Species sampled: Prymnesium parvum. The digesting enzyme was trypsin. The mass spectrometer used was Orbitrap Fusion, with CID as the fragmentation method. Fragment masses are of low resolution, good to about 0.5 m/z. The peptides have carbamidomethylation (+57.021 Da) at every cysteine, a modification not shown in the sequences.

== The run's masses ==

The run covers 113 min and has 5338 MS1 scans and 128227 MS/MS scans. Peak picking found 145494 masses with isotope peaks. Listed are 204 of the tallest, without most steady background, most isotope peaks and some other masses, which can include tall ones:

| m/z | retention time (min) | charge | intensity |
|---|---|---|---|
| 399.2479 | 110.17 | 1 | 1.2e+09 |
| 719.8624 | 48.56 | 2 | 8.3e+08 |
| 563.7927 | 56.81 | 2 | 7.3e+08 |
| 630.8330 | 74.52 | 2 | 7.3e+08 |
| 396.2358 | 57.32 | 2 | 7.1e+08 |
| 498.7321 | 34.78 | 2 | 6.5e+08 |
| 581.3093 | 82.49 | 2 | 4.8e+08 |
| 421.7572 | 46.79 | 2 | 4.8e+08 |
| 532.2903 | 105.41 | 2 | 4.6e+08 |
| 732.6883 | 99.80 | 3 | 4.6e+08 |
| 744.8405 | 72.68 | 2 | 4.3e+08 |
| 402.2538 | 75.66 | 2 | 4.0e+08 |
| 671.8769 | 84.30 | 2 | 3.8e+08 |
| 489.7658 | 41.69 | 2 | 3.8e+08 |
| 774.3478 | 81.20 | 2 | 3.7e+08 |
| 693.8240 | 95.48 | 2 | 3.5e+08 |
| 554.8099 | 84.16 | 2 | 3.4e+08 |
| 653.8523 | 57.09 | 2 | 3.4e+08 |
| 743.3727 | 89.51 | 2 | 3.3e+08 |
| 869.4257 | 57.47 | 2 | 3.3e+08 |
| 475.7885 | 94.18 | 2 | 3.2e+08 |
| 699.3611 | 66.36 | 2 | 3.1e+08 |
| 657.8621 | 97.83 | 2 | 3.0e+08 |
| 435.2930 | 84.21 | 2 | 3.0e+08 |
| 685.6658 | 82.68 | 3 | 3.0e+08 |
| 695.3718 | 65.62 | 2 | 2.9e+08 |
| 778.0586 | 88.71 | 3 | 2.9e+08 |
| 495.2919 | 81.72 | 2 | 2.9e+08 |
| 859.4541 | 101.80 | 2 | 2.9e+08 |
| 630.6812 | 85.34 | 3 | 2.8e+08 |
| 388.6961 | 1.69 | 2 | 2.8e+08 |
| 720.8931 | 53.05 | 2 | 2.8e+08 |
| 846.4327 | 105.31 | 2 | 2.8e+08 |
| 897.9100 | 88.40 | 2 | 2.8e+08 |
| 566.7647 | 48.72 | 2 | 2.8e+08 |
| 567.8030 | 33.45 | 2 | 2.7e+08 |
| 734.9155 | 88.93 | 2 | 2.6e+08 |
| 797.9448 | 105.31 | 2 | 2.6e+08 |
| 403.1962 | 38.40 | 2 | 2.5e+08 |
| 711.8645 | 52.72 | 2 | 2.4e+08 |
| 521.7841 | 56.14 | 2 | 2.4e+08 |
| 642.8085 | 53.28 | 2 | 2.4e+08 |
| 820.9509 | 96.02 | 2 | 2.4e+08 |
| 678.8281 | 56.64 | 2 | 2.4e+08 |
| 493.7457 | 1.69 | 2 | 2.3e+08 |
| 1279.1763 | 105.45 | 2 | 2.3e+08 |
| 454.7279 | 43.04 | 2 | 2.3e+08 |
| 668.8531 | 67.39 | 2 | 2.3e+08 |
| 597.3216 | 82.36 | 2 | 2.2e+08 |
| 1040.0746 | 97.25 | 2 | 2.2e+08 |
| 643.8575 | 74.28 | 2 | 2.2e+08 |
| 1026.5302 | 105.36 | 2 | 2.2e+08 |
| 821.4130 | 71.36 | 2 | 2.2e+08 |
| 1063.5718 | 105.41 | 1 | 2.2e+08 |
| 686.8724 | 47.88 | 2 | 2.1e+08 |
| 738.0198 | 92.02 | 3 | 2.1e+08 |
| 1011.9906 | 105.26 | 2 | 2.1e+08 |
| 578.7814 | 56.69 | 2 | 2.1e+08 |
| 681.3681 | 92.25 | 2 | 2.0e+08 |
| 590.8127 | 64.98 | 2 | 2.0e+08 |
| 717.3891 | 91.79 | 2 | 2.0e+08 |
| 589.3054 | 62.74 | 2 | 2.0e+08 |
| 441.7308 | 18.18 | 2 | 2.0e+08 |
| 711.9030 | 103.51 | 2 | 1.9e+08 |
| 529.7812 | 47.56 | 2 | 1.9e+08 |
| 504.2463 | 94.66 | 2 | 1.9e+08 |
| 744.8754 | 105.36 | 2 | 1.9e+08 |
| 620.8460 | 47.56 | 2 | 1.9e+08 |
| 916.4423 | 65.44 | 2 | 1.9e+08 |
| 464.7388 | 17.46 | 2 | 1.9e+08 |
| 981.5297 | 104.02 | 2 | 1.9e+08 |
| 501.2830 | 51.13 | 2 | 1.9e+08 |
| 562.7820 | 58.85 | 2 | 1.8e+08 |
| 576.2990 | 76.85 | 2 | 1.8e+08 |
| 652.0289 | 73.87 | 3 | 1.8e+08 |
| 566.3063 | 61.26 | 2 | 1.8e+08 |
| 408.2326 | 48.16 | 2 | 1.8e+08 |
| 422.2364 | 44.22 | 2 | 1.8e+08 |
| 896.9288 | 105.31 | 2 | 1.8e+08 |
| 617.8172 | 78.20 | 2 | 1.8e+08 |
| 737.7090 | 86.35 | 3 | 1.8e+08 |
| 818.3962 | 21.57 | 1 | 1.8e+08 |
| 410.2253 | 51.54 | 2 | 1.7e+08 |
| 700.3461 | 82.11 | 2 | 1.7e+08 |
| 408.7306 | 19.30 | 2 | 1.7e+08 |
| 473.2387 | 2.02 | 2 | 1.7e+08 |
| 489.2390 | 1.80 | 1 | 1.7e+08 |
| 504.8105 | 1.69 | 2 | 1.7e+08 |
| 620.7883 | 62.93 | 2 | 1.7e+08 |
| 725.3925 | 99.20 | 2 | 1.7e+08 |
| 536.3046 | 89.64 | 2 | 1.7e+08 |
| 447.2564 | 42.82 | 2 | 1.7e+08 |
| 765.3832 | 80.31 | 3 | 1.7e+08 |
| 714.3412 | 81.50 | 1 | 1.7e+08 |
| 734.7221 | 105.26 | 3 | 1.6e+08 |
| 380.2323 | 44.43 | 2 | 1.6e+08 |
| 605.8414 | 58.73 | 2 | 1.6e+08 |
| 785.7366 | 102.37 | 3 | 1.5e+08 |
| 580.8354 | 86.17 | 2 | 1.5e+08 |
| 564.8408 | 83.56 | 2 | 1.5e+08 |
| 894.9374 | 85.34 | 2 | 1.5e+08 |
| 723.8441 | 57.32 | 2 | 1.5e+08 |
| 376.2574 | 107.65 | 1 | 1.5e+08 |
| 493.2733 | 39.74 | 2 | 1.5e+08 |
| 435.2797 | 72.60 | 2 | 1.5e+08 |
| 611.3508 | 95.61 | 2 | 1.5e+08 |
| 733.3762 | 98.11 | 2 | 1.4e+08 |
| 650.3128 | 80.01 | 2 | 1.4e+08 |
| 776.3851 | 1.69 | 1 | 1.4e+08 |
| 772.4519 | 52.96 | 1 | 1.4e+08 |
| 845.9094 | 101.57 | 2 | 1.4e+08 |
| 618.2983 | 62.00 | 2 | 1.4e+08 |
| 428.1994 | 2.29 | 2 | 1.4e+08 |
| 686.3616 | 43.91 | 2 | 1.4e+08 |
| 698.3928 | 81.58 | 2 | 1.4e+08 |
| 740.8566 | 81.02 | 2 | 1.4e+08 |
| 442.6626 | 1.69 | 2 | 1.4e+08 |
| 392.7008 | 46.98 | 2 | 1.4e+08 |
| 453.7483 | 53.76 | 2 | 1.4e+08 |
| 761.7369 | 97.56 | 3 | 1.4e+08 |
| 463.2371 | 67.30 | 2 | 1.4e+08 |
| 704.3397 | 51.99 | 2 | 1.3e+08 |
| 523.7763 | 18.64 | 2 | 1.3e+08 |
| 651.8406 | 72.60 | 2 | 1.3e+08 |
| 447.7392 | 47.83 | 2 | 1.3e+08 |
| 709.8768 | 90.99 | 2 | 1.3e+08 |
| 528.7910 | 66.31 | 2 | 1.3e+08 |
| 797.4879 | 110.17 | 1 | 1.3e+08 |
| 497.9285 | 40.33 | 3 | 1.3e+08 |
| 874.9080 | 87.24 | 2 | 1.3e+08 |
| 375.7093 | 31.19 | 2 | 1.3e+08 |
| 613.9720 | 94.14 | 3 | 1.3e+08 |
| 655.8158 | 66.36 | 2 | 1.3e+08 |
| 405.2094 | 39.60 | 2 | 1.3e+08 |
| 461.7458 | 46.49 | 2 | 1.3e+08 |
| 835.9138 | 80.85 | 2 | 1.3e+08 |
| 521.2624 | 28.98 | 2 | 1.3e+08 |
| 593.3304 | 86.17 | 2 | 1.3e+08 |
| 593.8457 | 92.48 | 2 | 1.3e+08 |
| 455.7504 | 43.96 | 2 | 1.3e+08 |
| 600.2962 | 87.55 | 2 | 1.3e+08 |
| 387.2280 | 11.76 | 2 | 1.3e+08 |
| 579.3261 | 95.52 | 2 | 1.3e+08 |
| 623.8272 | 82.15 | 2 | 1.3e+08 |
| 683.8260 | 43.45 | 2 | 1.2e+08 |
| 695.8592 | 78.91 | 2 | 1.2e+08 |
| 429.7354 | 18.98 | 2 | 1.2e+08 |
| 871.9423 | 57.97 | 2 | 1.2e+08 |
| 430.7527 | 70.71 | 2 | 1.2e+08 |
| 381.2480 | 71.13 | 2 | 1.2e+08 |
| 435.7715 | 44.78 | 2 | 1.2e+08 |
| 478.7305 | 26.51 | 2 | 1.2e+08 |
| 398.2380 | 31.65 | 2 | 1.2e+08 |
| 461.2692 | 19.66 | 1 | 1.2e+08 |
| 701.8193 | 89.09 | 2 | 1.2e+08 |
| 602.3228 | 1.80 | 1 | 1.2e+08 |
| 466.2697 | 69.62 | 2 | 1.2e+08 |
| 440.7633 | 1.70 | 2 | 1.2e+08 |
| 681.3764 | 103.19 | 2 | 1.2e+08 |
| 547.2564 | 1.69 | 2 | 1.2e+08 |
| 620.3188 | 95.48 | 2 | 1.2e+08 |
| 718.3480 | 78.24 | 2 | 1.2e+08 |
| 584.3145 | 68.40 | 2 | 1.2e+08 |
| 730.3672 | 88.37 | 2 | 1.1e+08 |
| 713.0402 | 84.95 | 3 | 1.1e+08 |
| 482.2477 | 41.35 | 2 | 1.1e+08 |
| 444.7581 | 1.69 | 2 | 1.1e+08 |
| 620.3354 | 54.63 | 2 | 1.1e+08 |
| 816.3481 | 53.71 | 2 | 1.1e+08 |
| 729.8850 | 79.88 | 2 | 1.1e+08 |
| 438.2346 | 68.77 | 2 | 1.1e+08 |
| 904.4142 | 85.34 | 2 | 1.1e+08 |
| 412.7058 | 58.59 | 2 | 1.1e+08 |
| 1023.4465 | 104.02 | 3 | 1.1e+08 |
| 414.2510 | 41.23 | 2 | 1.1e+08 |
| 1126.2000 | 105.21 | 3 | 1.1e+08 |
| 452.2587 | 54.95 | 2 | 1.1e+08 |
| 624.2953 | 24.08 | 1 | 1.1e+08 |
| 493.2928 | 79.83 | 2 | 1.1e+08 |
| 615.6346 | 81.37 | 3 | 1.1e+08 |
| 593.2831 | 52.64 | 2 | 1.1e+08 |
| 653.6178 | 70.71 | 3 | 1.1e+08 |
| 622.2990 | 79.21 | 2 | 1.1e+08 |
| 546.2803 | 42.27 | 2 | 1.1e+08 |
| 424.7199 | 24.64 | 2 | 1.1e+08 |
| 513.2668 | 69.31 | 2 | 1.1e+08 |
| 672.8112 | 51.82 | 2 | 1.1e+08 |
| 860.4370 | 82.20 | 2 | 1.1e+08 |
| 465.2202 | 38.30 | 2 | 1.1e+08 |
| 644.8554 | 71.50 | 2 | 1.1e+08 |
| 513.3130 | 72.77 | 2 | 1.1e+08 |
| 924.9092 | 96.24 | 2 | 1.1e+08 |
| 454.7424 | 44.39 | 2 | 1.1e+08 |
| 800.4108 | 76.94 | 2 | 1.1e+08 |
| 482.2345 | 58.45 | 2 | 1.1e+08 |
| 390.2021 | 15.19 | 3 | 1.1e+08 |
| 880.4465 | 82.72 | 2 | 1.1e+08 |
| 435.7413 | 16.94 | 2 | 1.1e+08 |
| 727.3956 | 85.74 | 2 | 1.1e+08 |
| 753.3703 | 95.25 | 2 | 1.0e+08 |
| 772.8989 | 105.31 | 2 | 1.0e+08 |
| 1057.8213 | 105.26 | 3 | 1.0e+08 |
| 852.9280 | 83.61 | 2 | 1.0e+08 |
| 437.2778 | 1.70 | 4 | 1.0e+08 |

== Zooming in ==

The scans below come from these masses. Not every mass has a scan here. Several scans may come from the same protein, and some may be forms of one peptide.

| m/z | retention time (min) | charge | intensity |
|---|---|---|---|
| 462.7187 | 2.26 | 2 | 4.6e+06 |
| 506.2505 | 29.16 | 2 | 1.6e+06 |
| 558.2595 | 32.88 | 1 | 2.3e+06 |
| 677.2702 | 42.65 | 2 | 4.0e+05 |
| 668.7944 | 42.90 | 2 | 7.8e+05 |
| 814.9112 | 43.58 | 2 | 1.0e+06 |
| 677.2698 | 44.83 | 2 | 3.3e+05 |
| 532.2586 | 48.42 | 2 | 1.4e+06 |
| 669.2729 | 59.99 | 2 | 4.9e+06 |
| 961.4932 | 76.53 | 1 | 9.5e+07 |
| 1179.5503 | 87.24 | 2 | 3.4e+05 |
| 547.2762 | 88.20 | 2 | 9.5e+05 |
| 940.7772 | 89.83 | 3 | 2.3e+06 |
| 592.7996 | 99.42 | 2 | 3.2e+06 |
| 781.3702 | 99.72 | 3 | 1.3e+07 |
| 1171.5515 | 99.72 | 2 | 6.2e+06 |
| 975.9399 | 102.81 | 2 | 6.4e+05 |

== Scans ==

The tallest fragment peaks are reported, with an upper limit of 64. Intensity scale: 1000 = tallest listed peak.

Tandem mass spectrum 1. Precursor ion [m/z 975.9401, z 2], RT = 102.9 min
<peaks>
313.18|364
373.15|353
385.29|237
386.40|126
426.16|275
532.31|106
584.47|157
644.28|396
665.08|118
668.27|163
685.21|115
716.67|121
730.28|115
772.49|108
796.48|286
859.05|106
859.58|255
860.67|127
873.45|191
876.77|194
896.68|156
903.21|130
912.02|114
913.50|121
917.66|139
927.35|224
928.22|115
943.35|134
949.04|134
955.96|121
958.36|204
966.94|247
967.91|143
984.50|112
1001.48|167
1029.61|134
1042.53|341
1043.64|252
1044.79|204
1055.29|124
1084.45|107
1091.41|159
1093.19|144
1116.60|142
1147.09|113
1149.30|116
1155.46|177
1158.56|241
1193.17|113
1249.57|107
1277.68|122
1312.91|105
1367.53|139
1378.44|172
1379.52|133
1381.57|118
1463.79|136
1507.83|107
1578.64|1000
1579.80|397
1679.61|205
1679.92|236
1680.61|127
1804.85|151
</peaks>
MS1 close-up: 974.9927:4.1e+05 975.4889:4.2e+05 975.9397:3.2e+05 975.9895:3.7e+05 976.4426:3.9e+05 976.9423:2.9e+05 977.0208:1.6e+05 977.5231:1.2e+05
Peak assignments:
- 313.18: b4
- 373.15: y3
- 426.16: b5
- 644.28: y5
- 873.45: y7
- 876.77: y15++
- 966.94: precursor-H2O++
- 1001.48: y8
- 1378.44: y11
- 1379.52: y11 isotope
- 1578.64: b14
- 1579.80: b14 isotope
- 1804.85: b16
Candidates:
1) (fo)-GLGGIFFDDQNDRDPEK (prob. 0.90)
Protein: coproporphyrinogen oxidase (AB1Y20_003871, A0AB34J8I0)

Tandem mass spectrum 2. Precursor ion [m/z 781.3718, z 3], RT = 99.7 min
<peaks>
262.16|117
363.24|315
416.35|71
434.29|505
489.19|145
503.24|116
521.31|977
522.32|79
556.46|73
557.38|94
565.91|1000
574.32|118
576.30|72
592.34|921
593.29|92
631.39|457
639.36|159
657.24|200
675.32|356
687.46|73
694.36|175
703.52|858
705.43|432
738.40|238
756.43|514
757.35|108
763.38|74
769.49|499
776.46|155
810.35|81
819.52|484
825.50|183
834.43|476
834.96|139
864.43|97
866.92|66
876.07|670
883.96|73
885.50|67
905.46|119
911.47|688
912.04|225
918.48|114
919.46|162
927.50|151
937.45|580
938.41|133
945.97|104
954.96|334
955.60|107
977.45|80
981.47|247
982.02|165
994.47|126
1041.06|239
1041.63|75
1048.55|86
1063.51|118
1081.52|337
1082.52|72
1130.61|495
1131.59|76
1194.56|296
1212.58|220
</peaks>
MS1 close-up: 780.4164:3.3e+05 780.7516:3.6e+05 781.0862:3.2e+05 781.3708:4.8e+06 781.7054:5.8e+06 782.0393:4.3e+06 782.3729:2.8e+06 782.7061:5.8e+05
Peak assignments:
- 262.16: y2
- 363.24: y3
- 416.35: y4-H2O
- 434.29: y4
- 489.19: b5
- 503.24: y5-H2O
- 521.31: y5
- 522.32: y5 isotope
- 565.91: y11++
- 574.32: y6-H2O
- 576.30: b6
- 592.34: y6
- 593.29: y6 isotope
- 631.39: y12++
- 657.24: b7-H2O
- 675.32: b7
- 687.46: y7-H2O
- 694.36: y14-H2O++
- 703.52: y14++
- 705.43: y7
- 756.43: b8-H2O
- 757.35: b8-H2O isotope
- 776.46: y8
- 810.35: b16-H2O++
- 819.52: b16++
- 825.50: y16-H2O++
- 834.43: y16++
- 866.92: b17-H2O++
- 876.07: b17++
- 883.96: y17++
- 905.46: y9
- 911.47: b18++
- 918.48: y18-H2O++
- 919.46: b9-H2O
- 927.50: y18++
- 937.45: b9
- 938.41: b9 isotope
- 945.97: b19-H2O++
- 954.96: b19++
- 981.47: b20-H2O++
- 994.47: b10
- 1041.06: b21++
- 1063.51: b11-H2O
- 1081.52: b11
- 1082.52: b11 isotope
- 1130.61: y11
- 1131.59: y11 isotope
- 1194.56: b12-H2O
- 1212.58: b12
Candidates:
1) AGCSLSVVYGSMPQEALASATSR (prob. 0.99)
Protein: coproporphyrinogen oxidase (AB1Y20_003871, A0AB34J8I0)

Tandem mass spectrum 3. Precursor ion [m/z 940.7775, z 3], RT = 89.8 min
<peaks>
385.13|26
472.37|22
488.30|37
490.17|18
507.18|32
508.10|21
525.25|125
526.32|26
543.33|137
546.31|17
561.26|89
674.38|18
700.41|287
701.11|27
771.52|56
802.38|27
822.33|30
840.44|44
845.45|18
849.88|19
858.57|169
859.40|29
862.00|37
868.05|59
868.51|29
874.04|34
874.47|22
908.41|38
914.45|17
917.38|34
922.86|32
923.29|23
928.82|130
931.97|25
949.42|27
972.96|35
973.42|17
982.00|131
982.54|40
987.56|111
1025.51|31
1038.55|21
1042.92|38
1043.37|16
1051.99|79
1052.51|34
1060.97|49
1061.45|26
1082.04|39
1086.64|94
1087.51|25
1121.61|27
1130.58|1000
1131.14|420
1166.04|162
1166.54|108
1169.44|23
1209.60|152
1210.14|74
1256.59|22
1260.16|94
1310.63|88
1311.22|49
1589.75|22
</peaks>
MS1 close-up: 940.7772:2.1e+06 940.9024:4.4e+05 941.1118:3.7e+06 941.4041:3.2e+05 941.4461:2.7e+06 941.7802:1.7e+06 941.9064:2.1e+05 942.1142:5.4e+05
Peak assignments:
- 385.13: b4-H2O
- 488.30: y4
- 490.17: b5
- 543.33: b6-H2O
- 561.26: b6
- 700.41: y6
- 771.52: y7
- 858.57: y8
- 859.40: y8 isotope
- 868.05: b16++
- 982.00: b18++ or y17++
- 987.56: y9
- 1025.51: b19++
- 1038.55: y18++
- 1051.99: b20-H2O++
- 1060.97: b20++
- 1082.04: y19++
- 1086.64: y10
- 1087.51: y10 isotope
- 1121.61: y20-H2O++
- 1130.58: y20++
- 1166.04: y21++
- 1209.60: y22++
- 1260.16: y23++
- 1310.63: y24++
Candidates:
1) AETTSAPSISWDSHTYVESAPDTLVR (prob. 0.99)
Protein: coproporphyrinogen oxidase (AB1Y20_003871, A0AB34J8I0)

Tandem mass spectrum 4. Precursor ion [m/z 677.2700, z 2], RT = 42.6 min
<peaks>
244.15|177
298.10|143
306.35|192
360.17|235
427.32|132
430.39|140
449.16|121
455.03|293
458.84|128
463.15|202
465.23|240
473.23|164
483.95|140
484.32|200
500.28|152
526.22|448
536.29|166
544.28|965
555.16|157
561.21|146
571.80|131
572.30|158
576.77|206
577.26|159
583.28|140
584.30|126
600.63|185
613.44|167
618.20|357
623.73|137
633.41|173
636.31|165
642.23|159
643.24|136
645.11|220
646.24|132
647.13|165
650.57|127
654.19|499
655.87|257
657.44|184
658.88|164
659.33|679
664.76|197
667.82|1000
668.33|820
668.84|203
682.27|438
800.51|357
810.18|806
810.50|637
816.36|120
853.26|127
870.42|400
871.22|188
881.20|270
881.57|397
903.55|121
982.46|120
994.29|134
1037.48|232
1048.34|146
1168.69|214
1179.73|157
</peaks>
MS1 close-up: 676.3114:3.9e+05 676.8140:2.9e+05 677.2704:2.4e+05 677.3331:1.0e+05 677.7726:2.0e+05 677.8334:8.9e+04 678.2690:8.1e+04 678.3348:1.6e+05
Peak assignments:
- 306.35: y2
- 360.17: b3
- 473.23: b4
- 526.22: b5-H2O
- 544.28: b5
- 583.28: b6-H2O
- 667.82: precursor-H2O++
- 682.27: y5
- 810.18: y7
- 881.57: y8
- 994.29: y9
- 1048.34: b10
Candidates:
1) EDDLAGANM(ox)DMR (prob. 0.98)
Protein: coproporphyrinogen oxidase (AB1Y20_003871, A0AB34J8I0)

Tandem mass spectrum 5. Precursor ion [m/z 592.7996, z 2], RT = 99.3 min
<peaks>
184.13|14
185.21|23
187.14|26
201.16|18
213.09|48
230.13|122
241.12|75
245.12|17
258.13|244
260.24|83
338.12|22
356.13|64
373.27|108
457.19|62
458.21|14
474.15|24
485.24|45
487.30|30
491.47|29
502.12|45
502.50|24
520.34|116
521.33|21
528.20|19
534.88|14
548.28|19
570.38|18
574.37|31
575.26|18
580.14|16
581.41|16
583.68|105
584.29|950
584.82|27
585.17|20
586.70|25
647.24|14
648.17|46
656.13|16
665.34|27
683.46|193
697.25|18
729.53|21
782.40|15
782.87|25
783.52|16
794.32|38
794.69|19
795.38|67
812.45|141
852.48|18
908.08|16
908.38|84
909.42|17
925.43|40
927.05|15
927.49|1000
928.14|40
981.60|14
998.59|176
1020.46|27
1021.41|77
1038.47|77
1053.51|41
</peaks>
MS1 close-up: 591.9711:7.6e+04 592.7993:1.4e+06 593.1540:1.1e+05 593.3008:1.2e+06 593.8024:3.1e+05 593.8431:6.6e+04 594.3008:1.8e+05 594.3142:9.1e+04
Peak assignments:
- 230.13: a2
- 241.12: b2-NH3
- 258.13: b2
- 260.24: y2
- 373.27: y3
- 502.12: b4
- 520.34: y4
- 521.33: y4 isotope
- 584.29: precursor-H2O++
- 665.34: b5
- 683.46: y5
- 794.32: b6-H2O
- 812.45: y6
- 908.38: b7-NH3
- 925.43: b7
- 927.49: y7
- 998.59: y8
- 1020.46: b8-H2O
- 1038.47: b8
Candidates:
1) WADEYFLIK (prob. 0.99)
Protein: coproporphyrinogen oxidase (AB1Y20_003871, A0AB34J8I0)

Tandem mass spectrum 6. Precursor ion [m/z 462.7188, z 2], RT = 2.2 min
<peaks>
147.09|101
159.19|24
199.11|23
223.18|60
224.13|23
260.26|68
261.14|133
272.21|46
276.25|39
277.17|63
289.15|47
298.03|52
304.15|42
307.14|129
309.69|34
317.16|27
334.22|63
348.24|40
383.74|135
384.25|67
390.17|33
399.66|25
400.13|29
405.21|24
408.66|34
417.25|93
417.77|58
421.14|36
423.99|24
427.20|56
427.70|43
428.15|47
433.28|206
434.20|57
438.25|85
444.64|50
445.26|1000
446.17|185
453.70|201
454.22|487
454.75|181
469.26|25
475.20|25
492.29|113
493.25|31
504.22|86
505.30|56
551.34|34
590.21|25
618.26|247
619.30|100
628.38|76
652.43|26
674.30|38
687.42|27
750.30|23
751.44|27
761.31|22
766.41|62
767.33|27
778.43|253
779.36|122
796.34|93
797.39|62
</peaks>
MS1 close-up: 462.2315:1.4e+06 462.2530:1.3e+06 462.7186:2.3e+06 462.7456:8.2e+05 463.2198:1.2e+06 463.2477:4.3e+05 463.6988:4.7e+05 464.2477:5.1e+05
Peak assignments:
- 147.09: y1
- 276.25: a2
- 289.15: y2-H2O
- 304.15: b2
- 307.14: y2
- 405.21: a3
- 421.14: y3
- 433.28: b3
- 434.20: b3 isotope
- 453.70: precursor-H2O++
- 475.20: y4-NH3
- 492.29: y4
- 493.25: y4 isotope
- 504.22: b4
- 618.26: b5
- 619.30: b5 isotope
- 761.31: b6-NH3
- 778.43: b6
- 779.36: b6 isotope
Candidates:
1) RFEANCK (prob. 0.99)
Protein: coproporphyrinogen oxidase (AB1Y20_003871, A0AB34J8I0)

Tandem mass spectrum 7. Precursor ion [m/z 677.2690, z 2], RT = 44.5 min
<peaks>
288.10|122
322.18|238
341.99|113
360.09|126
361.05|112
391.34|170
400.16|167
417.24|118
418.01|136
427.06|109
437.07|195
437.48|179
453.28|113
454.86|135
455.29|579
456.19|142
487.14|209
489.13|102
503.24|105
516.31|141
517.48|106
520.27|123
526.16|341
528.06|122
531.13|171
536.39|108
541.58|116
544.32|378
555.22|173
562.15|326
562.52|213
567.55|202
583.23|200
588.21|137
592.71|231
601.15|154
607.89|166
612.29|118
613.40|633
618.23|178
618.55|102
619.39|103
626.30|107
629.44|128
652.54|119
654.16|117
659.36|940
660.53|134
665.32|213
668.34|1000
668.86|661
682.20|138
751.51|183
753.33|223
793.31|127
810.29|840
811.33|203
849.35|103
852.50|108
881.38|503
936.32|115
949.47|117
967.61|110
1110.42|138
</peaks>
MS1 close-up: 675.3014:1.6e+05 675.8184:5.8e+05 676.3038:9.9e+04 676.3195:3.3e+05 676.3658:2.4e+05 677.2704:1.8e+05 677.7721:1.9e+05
Same precursor as scan 4, but 2 min later. A modification may sit on another residue here, which would move the fragments between the two sites. Shared peaks include scan 4's b3, b5, y5, y7 and y8.
Peak assignments:
- 322.18: y2
- 341.99: b3-H2O
- 360.09: b3
- 437.07: y3
- 455.29: b4-H2O
- 456.19: b4-H2O isotope
- 516.31: a5
- 526.16: b5-H2O
- 544.32: b5
- 555.22: y10++
- 583.23: b6-H2O
- 601.15: b6
- 668.34: precursor-H2O++
- 682.20: y5
- 753.33: y6
- 793.31: y7-NH3
- 810.29: y7
- 811.33: y7 isotope
- 881.38: y8
Candidates:
1) EDDLAGANMDM(ox)R (prob. 0.90)
2) EDDLAGANM(ox)DMR (prob. 0.05)
Localization is not certain.
Protein: coproporphyrinogen oxidase (AB1Y20_003871, A0AB34J8I0)

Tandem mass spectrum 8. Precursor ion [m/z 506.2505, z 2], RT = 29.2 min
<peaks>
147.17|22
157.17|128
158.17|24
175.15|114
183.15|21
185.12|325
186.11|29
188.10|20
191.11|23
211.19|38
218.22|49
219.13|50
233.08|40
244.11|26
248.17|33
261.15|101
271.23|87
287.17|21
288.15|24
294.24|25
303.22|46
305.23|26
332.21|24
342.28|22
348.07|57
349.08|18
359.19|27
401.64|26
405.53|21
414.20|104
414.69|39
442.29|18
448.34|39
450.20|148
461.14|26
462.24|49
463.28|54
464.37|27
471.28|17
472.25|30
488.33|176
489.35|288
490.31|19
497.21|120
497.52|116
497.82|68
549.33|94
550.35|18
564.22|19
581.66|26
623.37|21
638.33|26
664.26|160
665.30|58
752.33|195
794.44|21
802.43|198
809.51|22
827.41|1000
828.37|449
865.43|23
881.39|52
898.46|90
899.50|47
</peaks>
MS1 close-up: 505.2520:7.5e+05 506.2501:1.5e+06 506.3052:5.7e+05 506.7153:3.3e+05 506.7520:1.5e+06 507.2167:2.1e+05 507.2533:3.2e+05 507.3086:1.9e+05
Peak assignments:
- 147.17: y1
- 157.17: a2
- 185.12: b2
- 218.22: y2
- 414.20: y7++
- 448.34: y4
- 450.20: y8++
- 463.28: b4
- 497.21: precursor-H2O++
- 549.33: y5
- 550.35: y5 isotope
- 564.22: b5
- 664.26: y6
- 665.30: b6
- 794.44: b7
- 827.41: y7
- 828.37: y7 isotope
- 865.43: b8
- 881.39: y8-NH3
- 898.46: y8
- 899.50: y8 isotope
Candidates:
1) LAYDTTEAK (prob. 0.99)
Protein: RRM domain-containing protein (AB1Y20_017957, A0AB34JN50)

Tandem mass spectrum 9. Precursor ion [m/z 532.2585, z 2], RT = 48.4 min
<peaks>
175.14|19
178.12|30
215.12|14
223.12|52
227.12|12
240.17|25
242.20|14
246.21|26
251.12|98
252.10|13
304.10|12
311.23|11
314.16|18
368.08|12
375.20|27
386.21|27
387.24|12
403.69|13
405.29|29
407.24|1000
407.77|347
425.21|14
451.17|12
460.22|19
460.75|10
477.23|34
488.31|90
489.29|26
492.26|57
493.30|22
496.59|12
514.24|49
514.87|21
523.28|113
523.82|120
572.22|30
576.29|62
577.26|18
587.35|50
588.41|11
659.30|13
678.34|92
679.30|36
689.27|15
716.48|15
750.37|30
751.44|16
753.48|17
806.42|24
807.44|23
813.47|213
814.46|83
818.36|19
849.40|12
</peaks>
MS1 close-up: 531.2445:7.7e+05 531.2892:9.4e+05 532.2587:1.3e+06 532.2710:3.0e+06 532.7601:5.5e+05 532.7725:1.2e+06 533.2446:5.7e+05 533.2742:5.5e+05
Peak assignments:
- 240.17: b3-H2O
- 386.21: b4
- 405.29: y3
- 492.26: y4
- 493.30: y4 isotope
- 523.28: precursor-H2O++
- 572.22: b5
- 678.34: y5
- 679.30: y5 isotope
- 806.42: y6
Candidates:
1) GSLQWSTER (prob. 0.99)
Protein: RRM domain-containing protein (AB1Y20_017957, A0AB34JN50)

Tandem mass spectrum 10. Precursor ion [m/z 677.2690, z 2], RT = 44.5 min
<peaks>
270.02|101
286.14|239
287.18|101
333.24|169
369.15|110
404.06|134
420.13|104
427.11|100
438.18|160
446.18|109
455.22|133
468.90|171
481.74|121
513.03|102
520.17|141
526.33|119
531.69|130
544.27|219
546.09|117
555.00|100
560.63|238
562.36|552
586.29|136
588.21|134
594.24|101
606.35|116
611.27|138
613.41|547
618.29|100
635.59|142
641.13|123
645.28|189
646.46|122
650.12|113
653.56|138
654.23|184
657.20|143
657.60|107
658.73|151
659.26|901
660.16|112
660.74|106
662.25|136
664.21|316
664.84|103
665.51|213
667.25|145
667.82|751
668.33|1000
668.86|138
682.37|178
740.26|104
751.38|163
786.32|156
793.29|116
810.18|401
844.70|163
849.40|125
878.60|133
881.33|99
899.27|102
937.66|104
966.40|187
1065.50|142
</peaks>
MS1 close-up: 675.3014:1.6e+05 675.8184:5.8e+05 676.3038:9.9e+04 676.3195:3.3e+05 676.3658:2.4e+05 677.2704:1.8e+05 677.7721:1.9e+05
The same precursor as scan 7 and at about the same time. The peaks in common include that scan's b5, y5, y7 and y8.
Peak assignments:
- 420.13: y3-NH3
- 455.22: b4-H2O
- 526.33: b5-H2O
- 544.27: b5
- 654.23: b7-H2O
- 668.33: precursor-H2O++
- 682.37: y5
- 786.32: b8
- 810.18: y7
- 881.33: y8
- 899.27: b9-H2O
Candidates:
1) EDDLAGANMDM(ox)R (prob. 0.60)
2) EDDLAGANM(ox)DMR (prob. 0.25)
Localization is not certain.
Protein: coproporphyrinogen oxidase (AB1Y20_003871, A0AB34J8I0)

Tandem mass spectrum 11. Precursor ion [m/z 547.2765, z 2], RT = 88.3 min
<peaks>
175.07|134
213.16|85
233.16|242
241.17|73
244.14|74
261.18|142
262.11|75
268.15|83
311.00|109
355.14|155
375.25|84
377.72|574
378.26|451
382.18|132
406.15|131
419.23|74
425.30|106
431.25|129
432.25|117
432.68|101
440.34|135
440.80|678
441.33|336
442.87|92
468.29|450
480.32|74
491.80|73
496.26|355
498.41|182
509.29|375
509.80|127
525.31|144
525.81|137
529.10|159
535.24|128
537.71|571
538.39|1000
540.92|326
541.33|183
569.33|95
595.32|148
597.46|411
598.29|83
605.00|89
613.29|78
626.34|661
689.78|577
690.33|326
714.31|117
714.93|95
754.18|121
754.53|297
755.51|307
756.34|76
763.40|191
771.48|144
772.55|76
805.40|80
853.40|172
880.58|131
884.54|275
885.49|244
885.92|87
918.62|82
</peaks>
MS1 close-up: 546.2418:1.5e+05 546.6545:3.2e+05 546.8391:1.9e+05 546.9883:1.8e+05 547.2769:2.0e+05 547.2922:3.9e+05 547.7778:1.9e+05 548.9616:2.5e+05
Peak assignments:
- 175.07: y1
- 268.15: b2
- 480.32: b4-NH3
- 491.80: y8++
- 538.39: precursor-H2O++
- 597.46: y5
- 598.29: y5 isotope
Candidates:
1) (pyro)-QRTQAFGFR (prob. 0.60)
Protein: C3H1-type domain-containing protein (AB1Y20_009063, A0AB34K2S4), if the peptide is right

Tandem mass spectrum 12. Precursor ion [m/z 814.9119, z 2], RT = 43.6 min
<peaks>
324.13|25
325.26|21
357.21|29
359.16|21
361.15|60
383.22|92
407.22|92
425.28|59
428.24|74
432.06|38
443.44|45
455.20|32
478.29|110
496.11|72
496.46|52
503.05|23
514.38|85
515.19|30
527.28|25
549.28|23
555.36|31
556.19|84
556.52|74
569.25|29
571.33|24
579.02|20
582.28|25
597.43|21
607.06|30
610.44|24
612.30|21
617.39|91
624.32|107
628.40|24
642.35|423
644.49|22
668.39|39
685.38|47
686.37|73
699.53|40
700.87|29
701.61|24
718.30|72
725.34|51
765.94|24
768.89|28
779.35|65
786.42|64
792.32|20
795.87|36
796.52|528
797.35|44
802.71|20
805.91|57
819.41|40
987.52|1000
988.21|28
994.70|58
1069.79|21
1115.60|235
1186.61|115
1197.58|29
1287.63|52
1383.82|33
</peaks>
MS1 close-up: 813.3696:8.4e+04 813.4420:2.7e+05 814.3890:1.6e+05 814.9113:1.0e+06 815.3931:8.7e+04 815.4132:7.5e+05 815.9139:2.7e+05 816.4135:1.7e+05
Peak assignments:
- 324.13: b3-H2O
- 361.15: y3
- 425.28: b4-H2O
- 514.38: b5
- 515.19: b5 isotope
- 617.39: y7
- 624.32: b6-H2O
- 642.35: b6
- 644.49: y14++
- 700.87: y15++
- 718.30: y8
- 805.91: precursor-H2O++
- 819.41: y9
- 987.52: y11
- 1115.60: y12
- 1186.61: y13
- 1197.58: b13
- 1287.63: y14
Candidates:
1) EVLTAQPATTGGAADAR (prob. 0.99)
Protein: UbiA prenyltransferase domain-containing protein 1 (AB1Y20_002382, A0AB34JAR3)

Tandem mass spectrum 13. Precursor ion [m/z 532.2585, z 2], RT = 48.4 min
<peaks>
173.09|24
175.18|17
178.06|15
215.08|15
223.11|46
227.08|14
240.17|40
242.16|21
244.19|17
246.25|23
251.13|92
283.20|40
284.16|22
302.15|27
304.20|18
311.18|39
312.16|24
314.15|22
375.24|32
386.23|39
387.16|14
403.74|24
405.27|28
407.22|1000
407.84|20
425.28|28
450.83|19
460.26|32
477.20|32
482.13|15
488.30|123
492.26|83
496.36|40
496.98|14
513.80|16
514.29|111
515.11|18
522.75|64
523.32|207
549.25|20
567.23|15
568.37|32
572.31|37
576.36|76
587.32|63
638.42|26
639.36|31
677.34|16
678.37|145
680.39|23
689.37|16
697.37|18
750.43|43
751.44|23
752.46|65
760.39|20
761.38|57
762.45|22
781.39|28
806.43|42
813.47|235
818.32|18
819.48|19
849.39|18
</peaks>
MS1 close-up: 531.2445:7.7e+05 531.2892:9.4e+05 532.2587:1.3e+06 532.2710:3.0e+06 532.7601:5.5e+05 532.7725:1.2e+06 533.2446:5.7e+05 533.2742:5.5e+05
Same precursor as scan 9 and at about the same time. Shared peaks include scan 9's b4, b5, y3, y4, y5 and y6.
Peak assignments:
- 175.18: y1
- 240.17: b3-H2O
- 304.20: y2
- 386.23: b4
- 403.74: y6++
- 405.27: y3
- 460.26: y7++
- 492.26: y4
- 523.32: precursor-H2O++
- 572.31: b5
- 678.37: y5
- 760.39: b7
- 806.43: y6
Candidates:
1) GSLQWSTER (prob. 0.99)
Protein: RRM domain-containing protein (AB1Y20_017957, A0AB34JN50)

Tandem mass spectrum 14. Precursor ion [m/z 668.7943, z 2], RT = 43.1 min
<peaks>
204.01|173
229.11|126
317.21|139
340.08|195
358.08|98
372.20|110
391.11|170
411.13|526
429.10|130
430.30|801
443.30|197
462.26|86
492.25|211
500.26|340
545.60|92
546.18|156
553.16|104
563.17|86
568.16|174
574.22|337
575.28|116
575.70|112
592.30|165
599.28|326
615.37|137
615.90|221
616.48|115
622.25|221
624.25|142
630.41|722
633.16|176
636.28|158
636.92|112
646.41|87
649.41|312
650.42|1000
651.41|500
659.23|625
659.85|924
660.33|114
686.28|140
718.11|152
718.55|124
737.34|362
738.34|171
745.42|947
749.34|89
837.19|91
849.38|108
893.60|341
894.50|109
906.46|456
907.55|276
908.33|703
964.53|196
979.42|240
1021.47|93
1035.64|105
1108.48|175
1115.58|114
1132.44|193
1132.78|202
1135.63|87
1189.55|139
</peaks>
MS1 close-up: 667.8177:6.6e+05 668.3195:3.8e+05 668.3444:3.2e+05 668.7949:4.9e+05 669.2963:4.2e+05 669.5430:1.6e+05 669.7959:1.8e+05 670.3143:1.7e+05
Peak assignments:
- 229.11: b2
- 340.08: b3-H2O
- 358.08: b3
- 391.11: y3
- 411.13: b4-H2O
- 429.10: b4
- 462.26: y4
- 574.22: b5-H2O
- 575.28: b5-H2O isotope
- 592.30: b5
- 630.41: y6
- 659.85: precursor-H2O++
- 745.42: y7
- 908.33: y8
- 979.42: y9
- 1108.48: y10
- 1189.55: y11-H2O
Candidates:
1) EVEAYDPAADEK (prob. 0.99)
Protein: RRM domain-containing protein (AB1Y20_017957, A0AB34JN50)

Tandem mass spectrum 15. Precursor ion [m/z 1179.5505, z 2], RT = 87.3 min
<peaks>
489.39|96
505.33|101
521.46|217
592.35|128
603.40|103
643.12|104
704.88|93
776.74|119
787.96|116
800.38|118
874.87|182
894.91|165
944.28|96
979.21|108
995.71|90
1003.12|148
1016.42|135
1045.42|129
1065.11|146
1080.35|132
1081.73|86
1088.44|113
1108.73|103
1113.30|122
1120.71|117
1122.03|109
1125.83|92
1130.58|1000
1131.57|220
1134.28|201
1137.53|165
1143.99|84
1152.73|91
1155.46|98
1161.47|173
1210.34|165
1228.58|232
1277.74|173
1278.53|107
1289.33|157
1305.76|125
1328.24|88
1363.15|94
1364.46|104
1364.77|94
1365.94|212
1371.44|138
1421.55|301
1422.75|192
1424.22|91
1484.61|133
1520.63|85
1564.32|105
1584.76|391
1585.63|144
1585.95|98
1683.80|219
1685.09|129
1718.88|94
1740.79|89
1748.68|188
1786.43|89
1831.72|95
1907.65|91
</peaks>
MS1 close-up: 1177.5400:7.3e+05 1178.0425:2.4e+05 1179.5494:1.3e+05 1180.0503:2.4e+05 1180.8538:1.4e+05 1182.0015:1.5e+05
Relative to scan 2, the neutral mass is about 15.99 Da heavier. Shared peaks include that scan's y6 and y11. Moved by the same mass: that scan's b12 to 1228.58.
Peak assignments:
- 592.35: y6
- 1130.58: y11
- 1131.57: y11 isotope
- 1143.99: y22++
- 1228.58: b12
- 1277.74: y12
- 1364.77: y13
- 1421.55: y14
- 1584.76: y15
- 1585.63: y15 isotope
- 1683.80: y16
Candidates:
1) AGCSLSVVYGSM(ox)PQEALASATSR (prob. 0.99)
Protein: coproporphyrinogen oxidase (AB1Y20_003871, A0AB34J8I0)

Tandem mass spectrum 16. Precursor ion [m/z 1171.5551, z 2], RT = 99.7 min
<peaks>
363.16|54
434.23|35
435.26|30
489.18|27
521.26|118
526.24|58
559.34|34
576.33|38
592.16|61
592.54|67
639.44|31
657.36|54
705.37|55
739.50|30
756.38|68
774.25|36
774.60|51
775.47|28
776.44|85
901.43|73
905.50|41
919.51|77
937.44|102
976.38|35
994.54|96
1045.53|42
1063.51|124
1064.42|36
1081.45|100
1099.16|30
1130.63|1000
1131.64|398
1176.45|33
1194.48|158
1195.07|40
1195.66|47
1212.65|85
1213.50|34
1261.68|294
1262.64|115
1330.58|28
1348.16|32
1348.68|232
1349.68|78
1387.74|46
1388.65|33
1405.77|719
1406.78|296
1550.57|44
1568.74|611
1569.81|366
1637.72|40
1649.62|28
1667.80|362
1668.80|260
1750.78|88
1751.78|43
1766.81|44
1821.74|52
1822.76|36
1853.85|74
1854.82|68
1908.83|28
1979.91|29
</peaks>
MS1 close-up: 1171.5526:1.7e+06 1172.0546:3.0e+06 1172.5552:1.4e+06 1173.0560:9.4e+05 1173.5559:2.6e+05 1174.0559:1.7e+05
The same neutral mass as scan 2, in a different charge state and at about the same time. Recurring here: scan 2's b12, y3, y4, y5, y7, y8, y9 and y11.
Peak assignments:
- 363.16: y3
- 434.23: y4
- 489.18: b5
- 521.26: y5
- 576.33: b6
- 657.36: b7-H2O
- 705.37: y7
- 756.38: b8-H2O
- 774.25: b8
- 776.44: y8
- 905.50: y9
- 919.51: b9-H2O
- 937.44: b9
- 976.38: b10-H2O
- 994.54: b10
- 1063.51: b11-H2O
- 1064.42: b11-H2O isotope
- 1081.45: b11
- 1130.63: y11
- 1131.64: y11 isotope
- 1194.48: b12-H2O
- 1212.65: b12
- 1213.50: b12 isotope
- 1261.68: y12
- 1262.64: y12 isotope
- 1330.58: y13-H2O
- 1348.68: y13
- 1349.68: y13 isotope
- 1387.74: y14-H2O
- 1405.77: y14
- 1406.78: y14 isotope
- 1568.74: y15
- 1569.81: y15 isotope
- 1637.72: b16
- 1667.80: y16
- 1668.80: y16 isotope
- 1750.78: b17
- 1751.78: b17 isotope
- 1766.81: y17
- 1821.74: b18
- 1822.76: b18 isotope
- 1853.85: y18
- 1854.82: y18 isotope
- 1908.83: b19
- 1979.91: b20
Candidates:
1) AGCSLSVVYGSMPQEALASATSR (prob. 0.99)
Protein: coproporphyrinogen oxidase (AB1Y20_003871, A0AB34J8I0)

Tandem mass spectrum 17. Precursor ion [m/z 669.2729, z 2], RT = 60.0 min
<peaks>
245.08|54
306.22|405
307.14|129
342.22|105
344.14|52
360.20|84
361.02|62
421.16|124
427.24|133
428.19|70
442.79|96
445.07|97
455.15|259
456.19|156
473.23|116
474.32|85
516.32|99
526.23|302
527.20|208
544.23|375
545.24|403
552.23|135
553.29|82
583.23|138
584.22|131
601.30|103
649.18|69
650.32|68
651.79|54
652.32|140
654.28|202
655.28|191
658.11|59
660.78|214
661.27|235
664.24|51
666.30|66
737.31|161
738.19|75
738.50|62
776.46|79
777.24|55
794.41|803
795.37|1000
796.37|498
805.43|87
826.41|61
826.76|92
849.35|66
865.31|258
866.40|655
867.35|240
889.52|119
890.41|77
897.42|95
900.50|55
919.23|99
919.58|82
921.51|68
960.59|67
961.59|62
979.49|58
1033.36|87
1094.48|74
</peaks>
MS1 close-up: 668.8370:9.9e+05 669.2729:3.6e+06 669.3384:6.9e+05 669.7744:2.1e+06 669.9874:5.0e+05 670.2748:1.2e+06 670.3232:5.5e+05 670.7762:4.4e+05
Against scan 7, this peptide measures about 15.99 Da lighter. Shared peaks include that scan's b3, b5 and b6. Moved by the same mass: that scan's y2 to 306.22, y3 to 421.16, y5 to 666.30, y6 to 737.31, y7 to 794.41.
Peak assignments:
- 245.08: b2
- 306.22: y2
- 360.20: b3
- 421.16: y3
- 455.15: b4-H2O
- 473.23: b4
- 516.32: a5
- 526.23: b5-H2O
- 544.23: b5
- 552.23: y4
- 583.23: b6-H2O
- 601.30: b6
- 649.18: y5-NH3
- 654.28: b7-H2O
- 666.30: y5
- 737.31: y6
- 738.19: y6 isotope
- 776.46: y7-H2O
- 794.41: y7
- 865.31: y8
- 960.59: y9-H2O
Candidates:
1) EDDLAGANMDMR (prob. 0.99)
Protein: coproporphyrinogen oxidase (AB1Y20_003871, A0AB34J8I0)

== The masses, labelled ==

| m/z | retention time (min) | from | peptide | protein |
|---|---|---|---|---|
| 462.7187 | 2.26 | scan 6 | RFEANCK | coproporphyrinogen oxidase (A0AB34J8I0) |
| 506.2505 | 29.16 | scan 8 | LAYDTTEAK | RRM domain-containing protein (A0AB34JN50) |
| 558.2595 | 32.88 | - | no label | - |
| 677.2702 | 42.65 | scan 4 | EDDLAGANM(ox)DMR | coproporphyrinogen oxidase (A0AB34J8I0) |
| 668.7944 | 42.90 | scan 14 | EVEAYDPAADEK | RRM domain-containing protein (A0AB34JN50) |
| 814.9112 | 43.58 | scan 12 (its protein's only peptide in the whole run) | EVLTAQPATTGGAADAR | UbiA prenyltransferase domain-containing protein 1 (A0AB34JAR3) (rests on one peptide) |
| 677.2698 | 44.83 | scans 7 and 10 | EDDLAGANMDM(ox)R (site uncertain) | coproporphyrinogen oxidase (A0AB34J8I0) |
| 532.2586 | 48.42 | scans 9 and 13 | GSLQWSTER | RRM domain-containing protein (A0AB34JN50) |
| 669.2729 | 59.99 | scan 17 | EDDLAGANMDMR | coproporphyrinogen oxidase (A0AB34J8I0) |
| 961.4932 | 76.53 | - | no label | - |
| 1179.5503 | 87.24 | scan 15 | AGCSLSVVYGSM(ox)PQEALASATSR | coproporphyrinogen oxidase (A0AB34J8I0) |
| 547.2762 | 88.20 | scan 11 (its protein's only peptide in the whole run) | (pyro)-QRTQAFGFR (uncertain) | C3H1-type domain-containing protein (A0AB34K2S4), if the peptide is right (rests on one peptide) |
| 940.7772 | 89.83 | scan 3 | AETTSAPSISWDSHTYVESAPDTLVR | coproporphyrinogen oxidase (A0AB34J8I0) |
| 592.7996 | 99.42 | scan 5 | WADEYFLIK | coproporphyrinogen oxidase (A0AB34J8I0) |
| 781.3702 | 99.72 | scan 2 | AGCSLSVVYGSMPQEALASATSR | coproporphyrinogen oxidase (A0AB34J8I0) |
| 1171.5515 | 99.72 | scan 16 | AGCSLSVVYGSMPQEALASATSR | coproporphyrinogen oxidase (A0AB34J8I0) |
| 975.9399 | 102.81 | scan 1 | (fo)-GLGGIFFDDQNDRDPEK | coproporphyrinogen oxidase (A0AB34J8I0) |

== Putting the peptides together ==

- Scans 1, 2, 3, 4, 5, 6, 7, 10, 15, 16 and 17: 6 peptides of coproporphyrinogen oxidase (AB1Y20_003871, A0AB34J8I0). These scans cover residues 36-73, 75-81, 126-148, 240-248 and 255-271 of its 374 residues.
- Scans 8, 9, 13 and 14: 3 peptides of RRM domain-containing protein (AB1Y20_017957, A0AB34JN50). These scans cover residues 105-116, 130-138 and 262-270 of its 390 residues.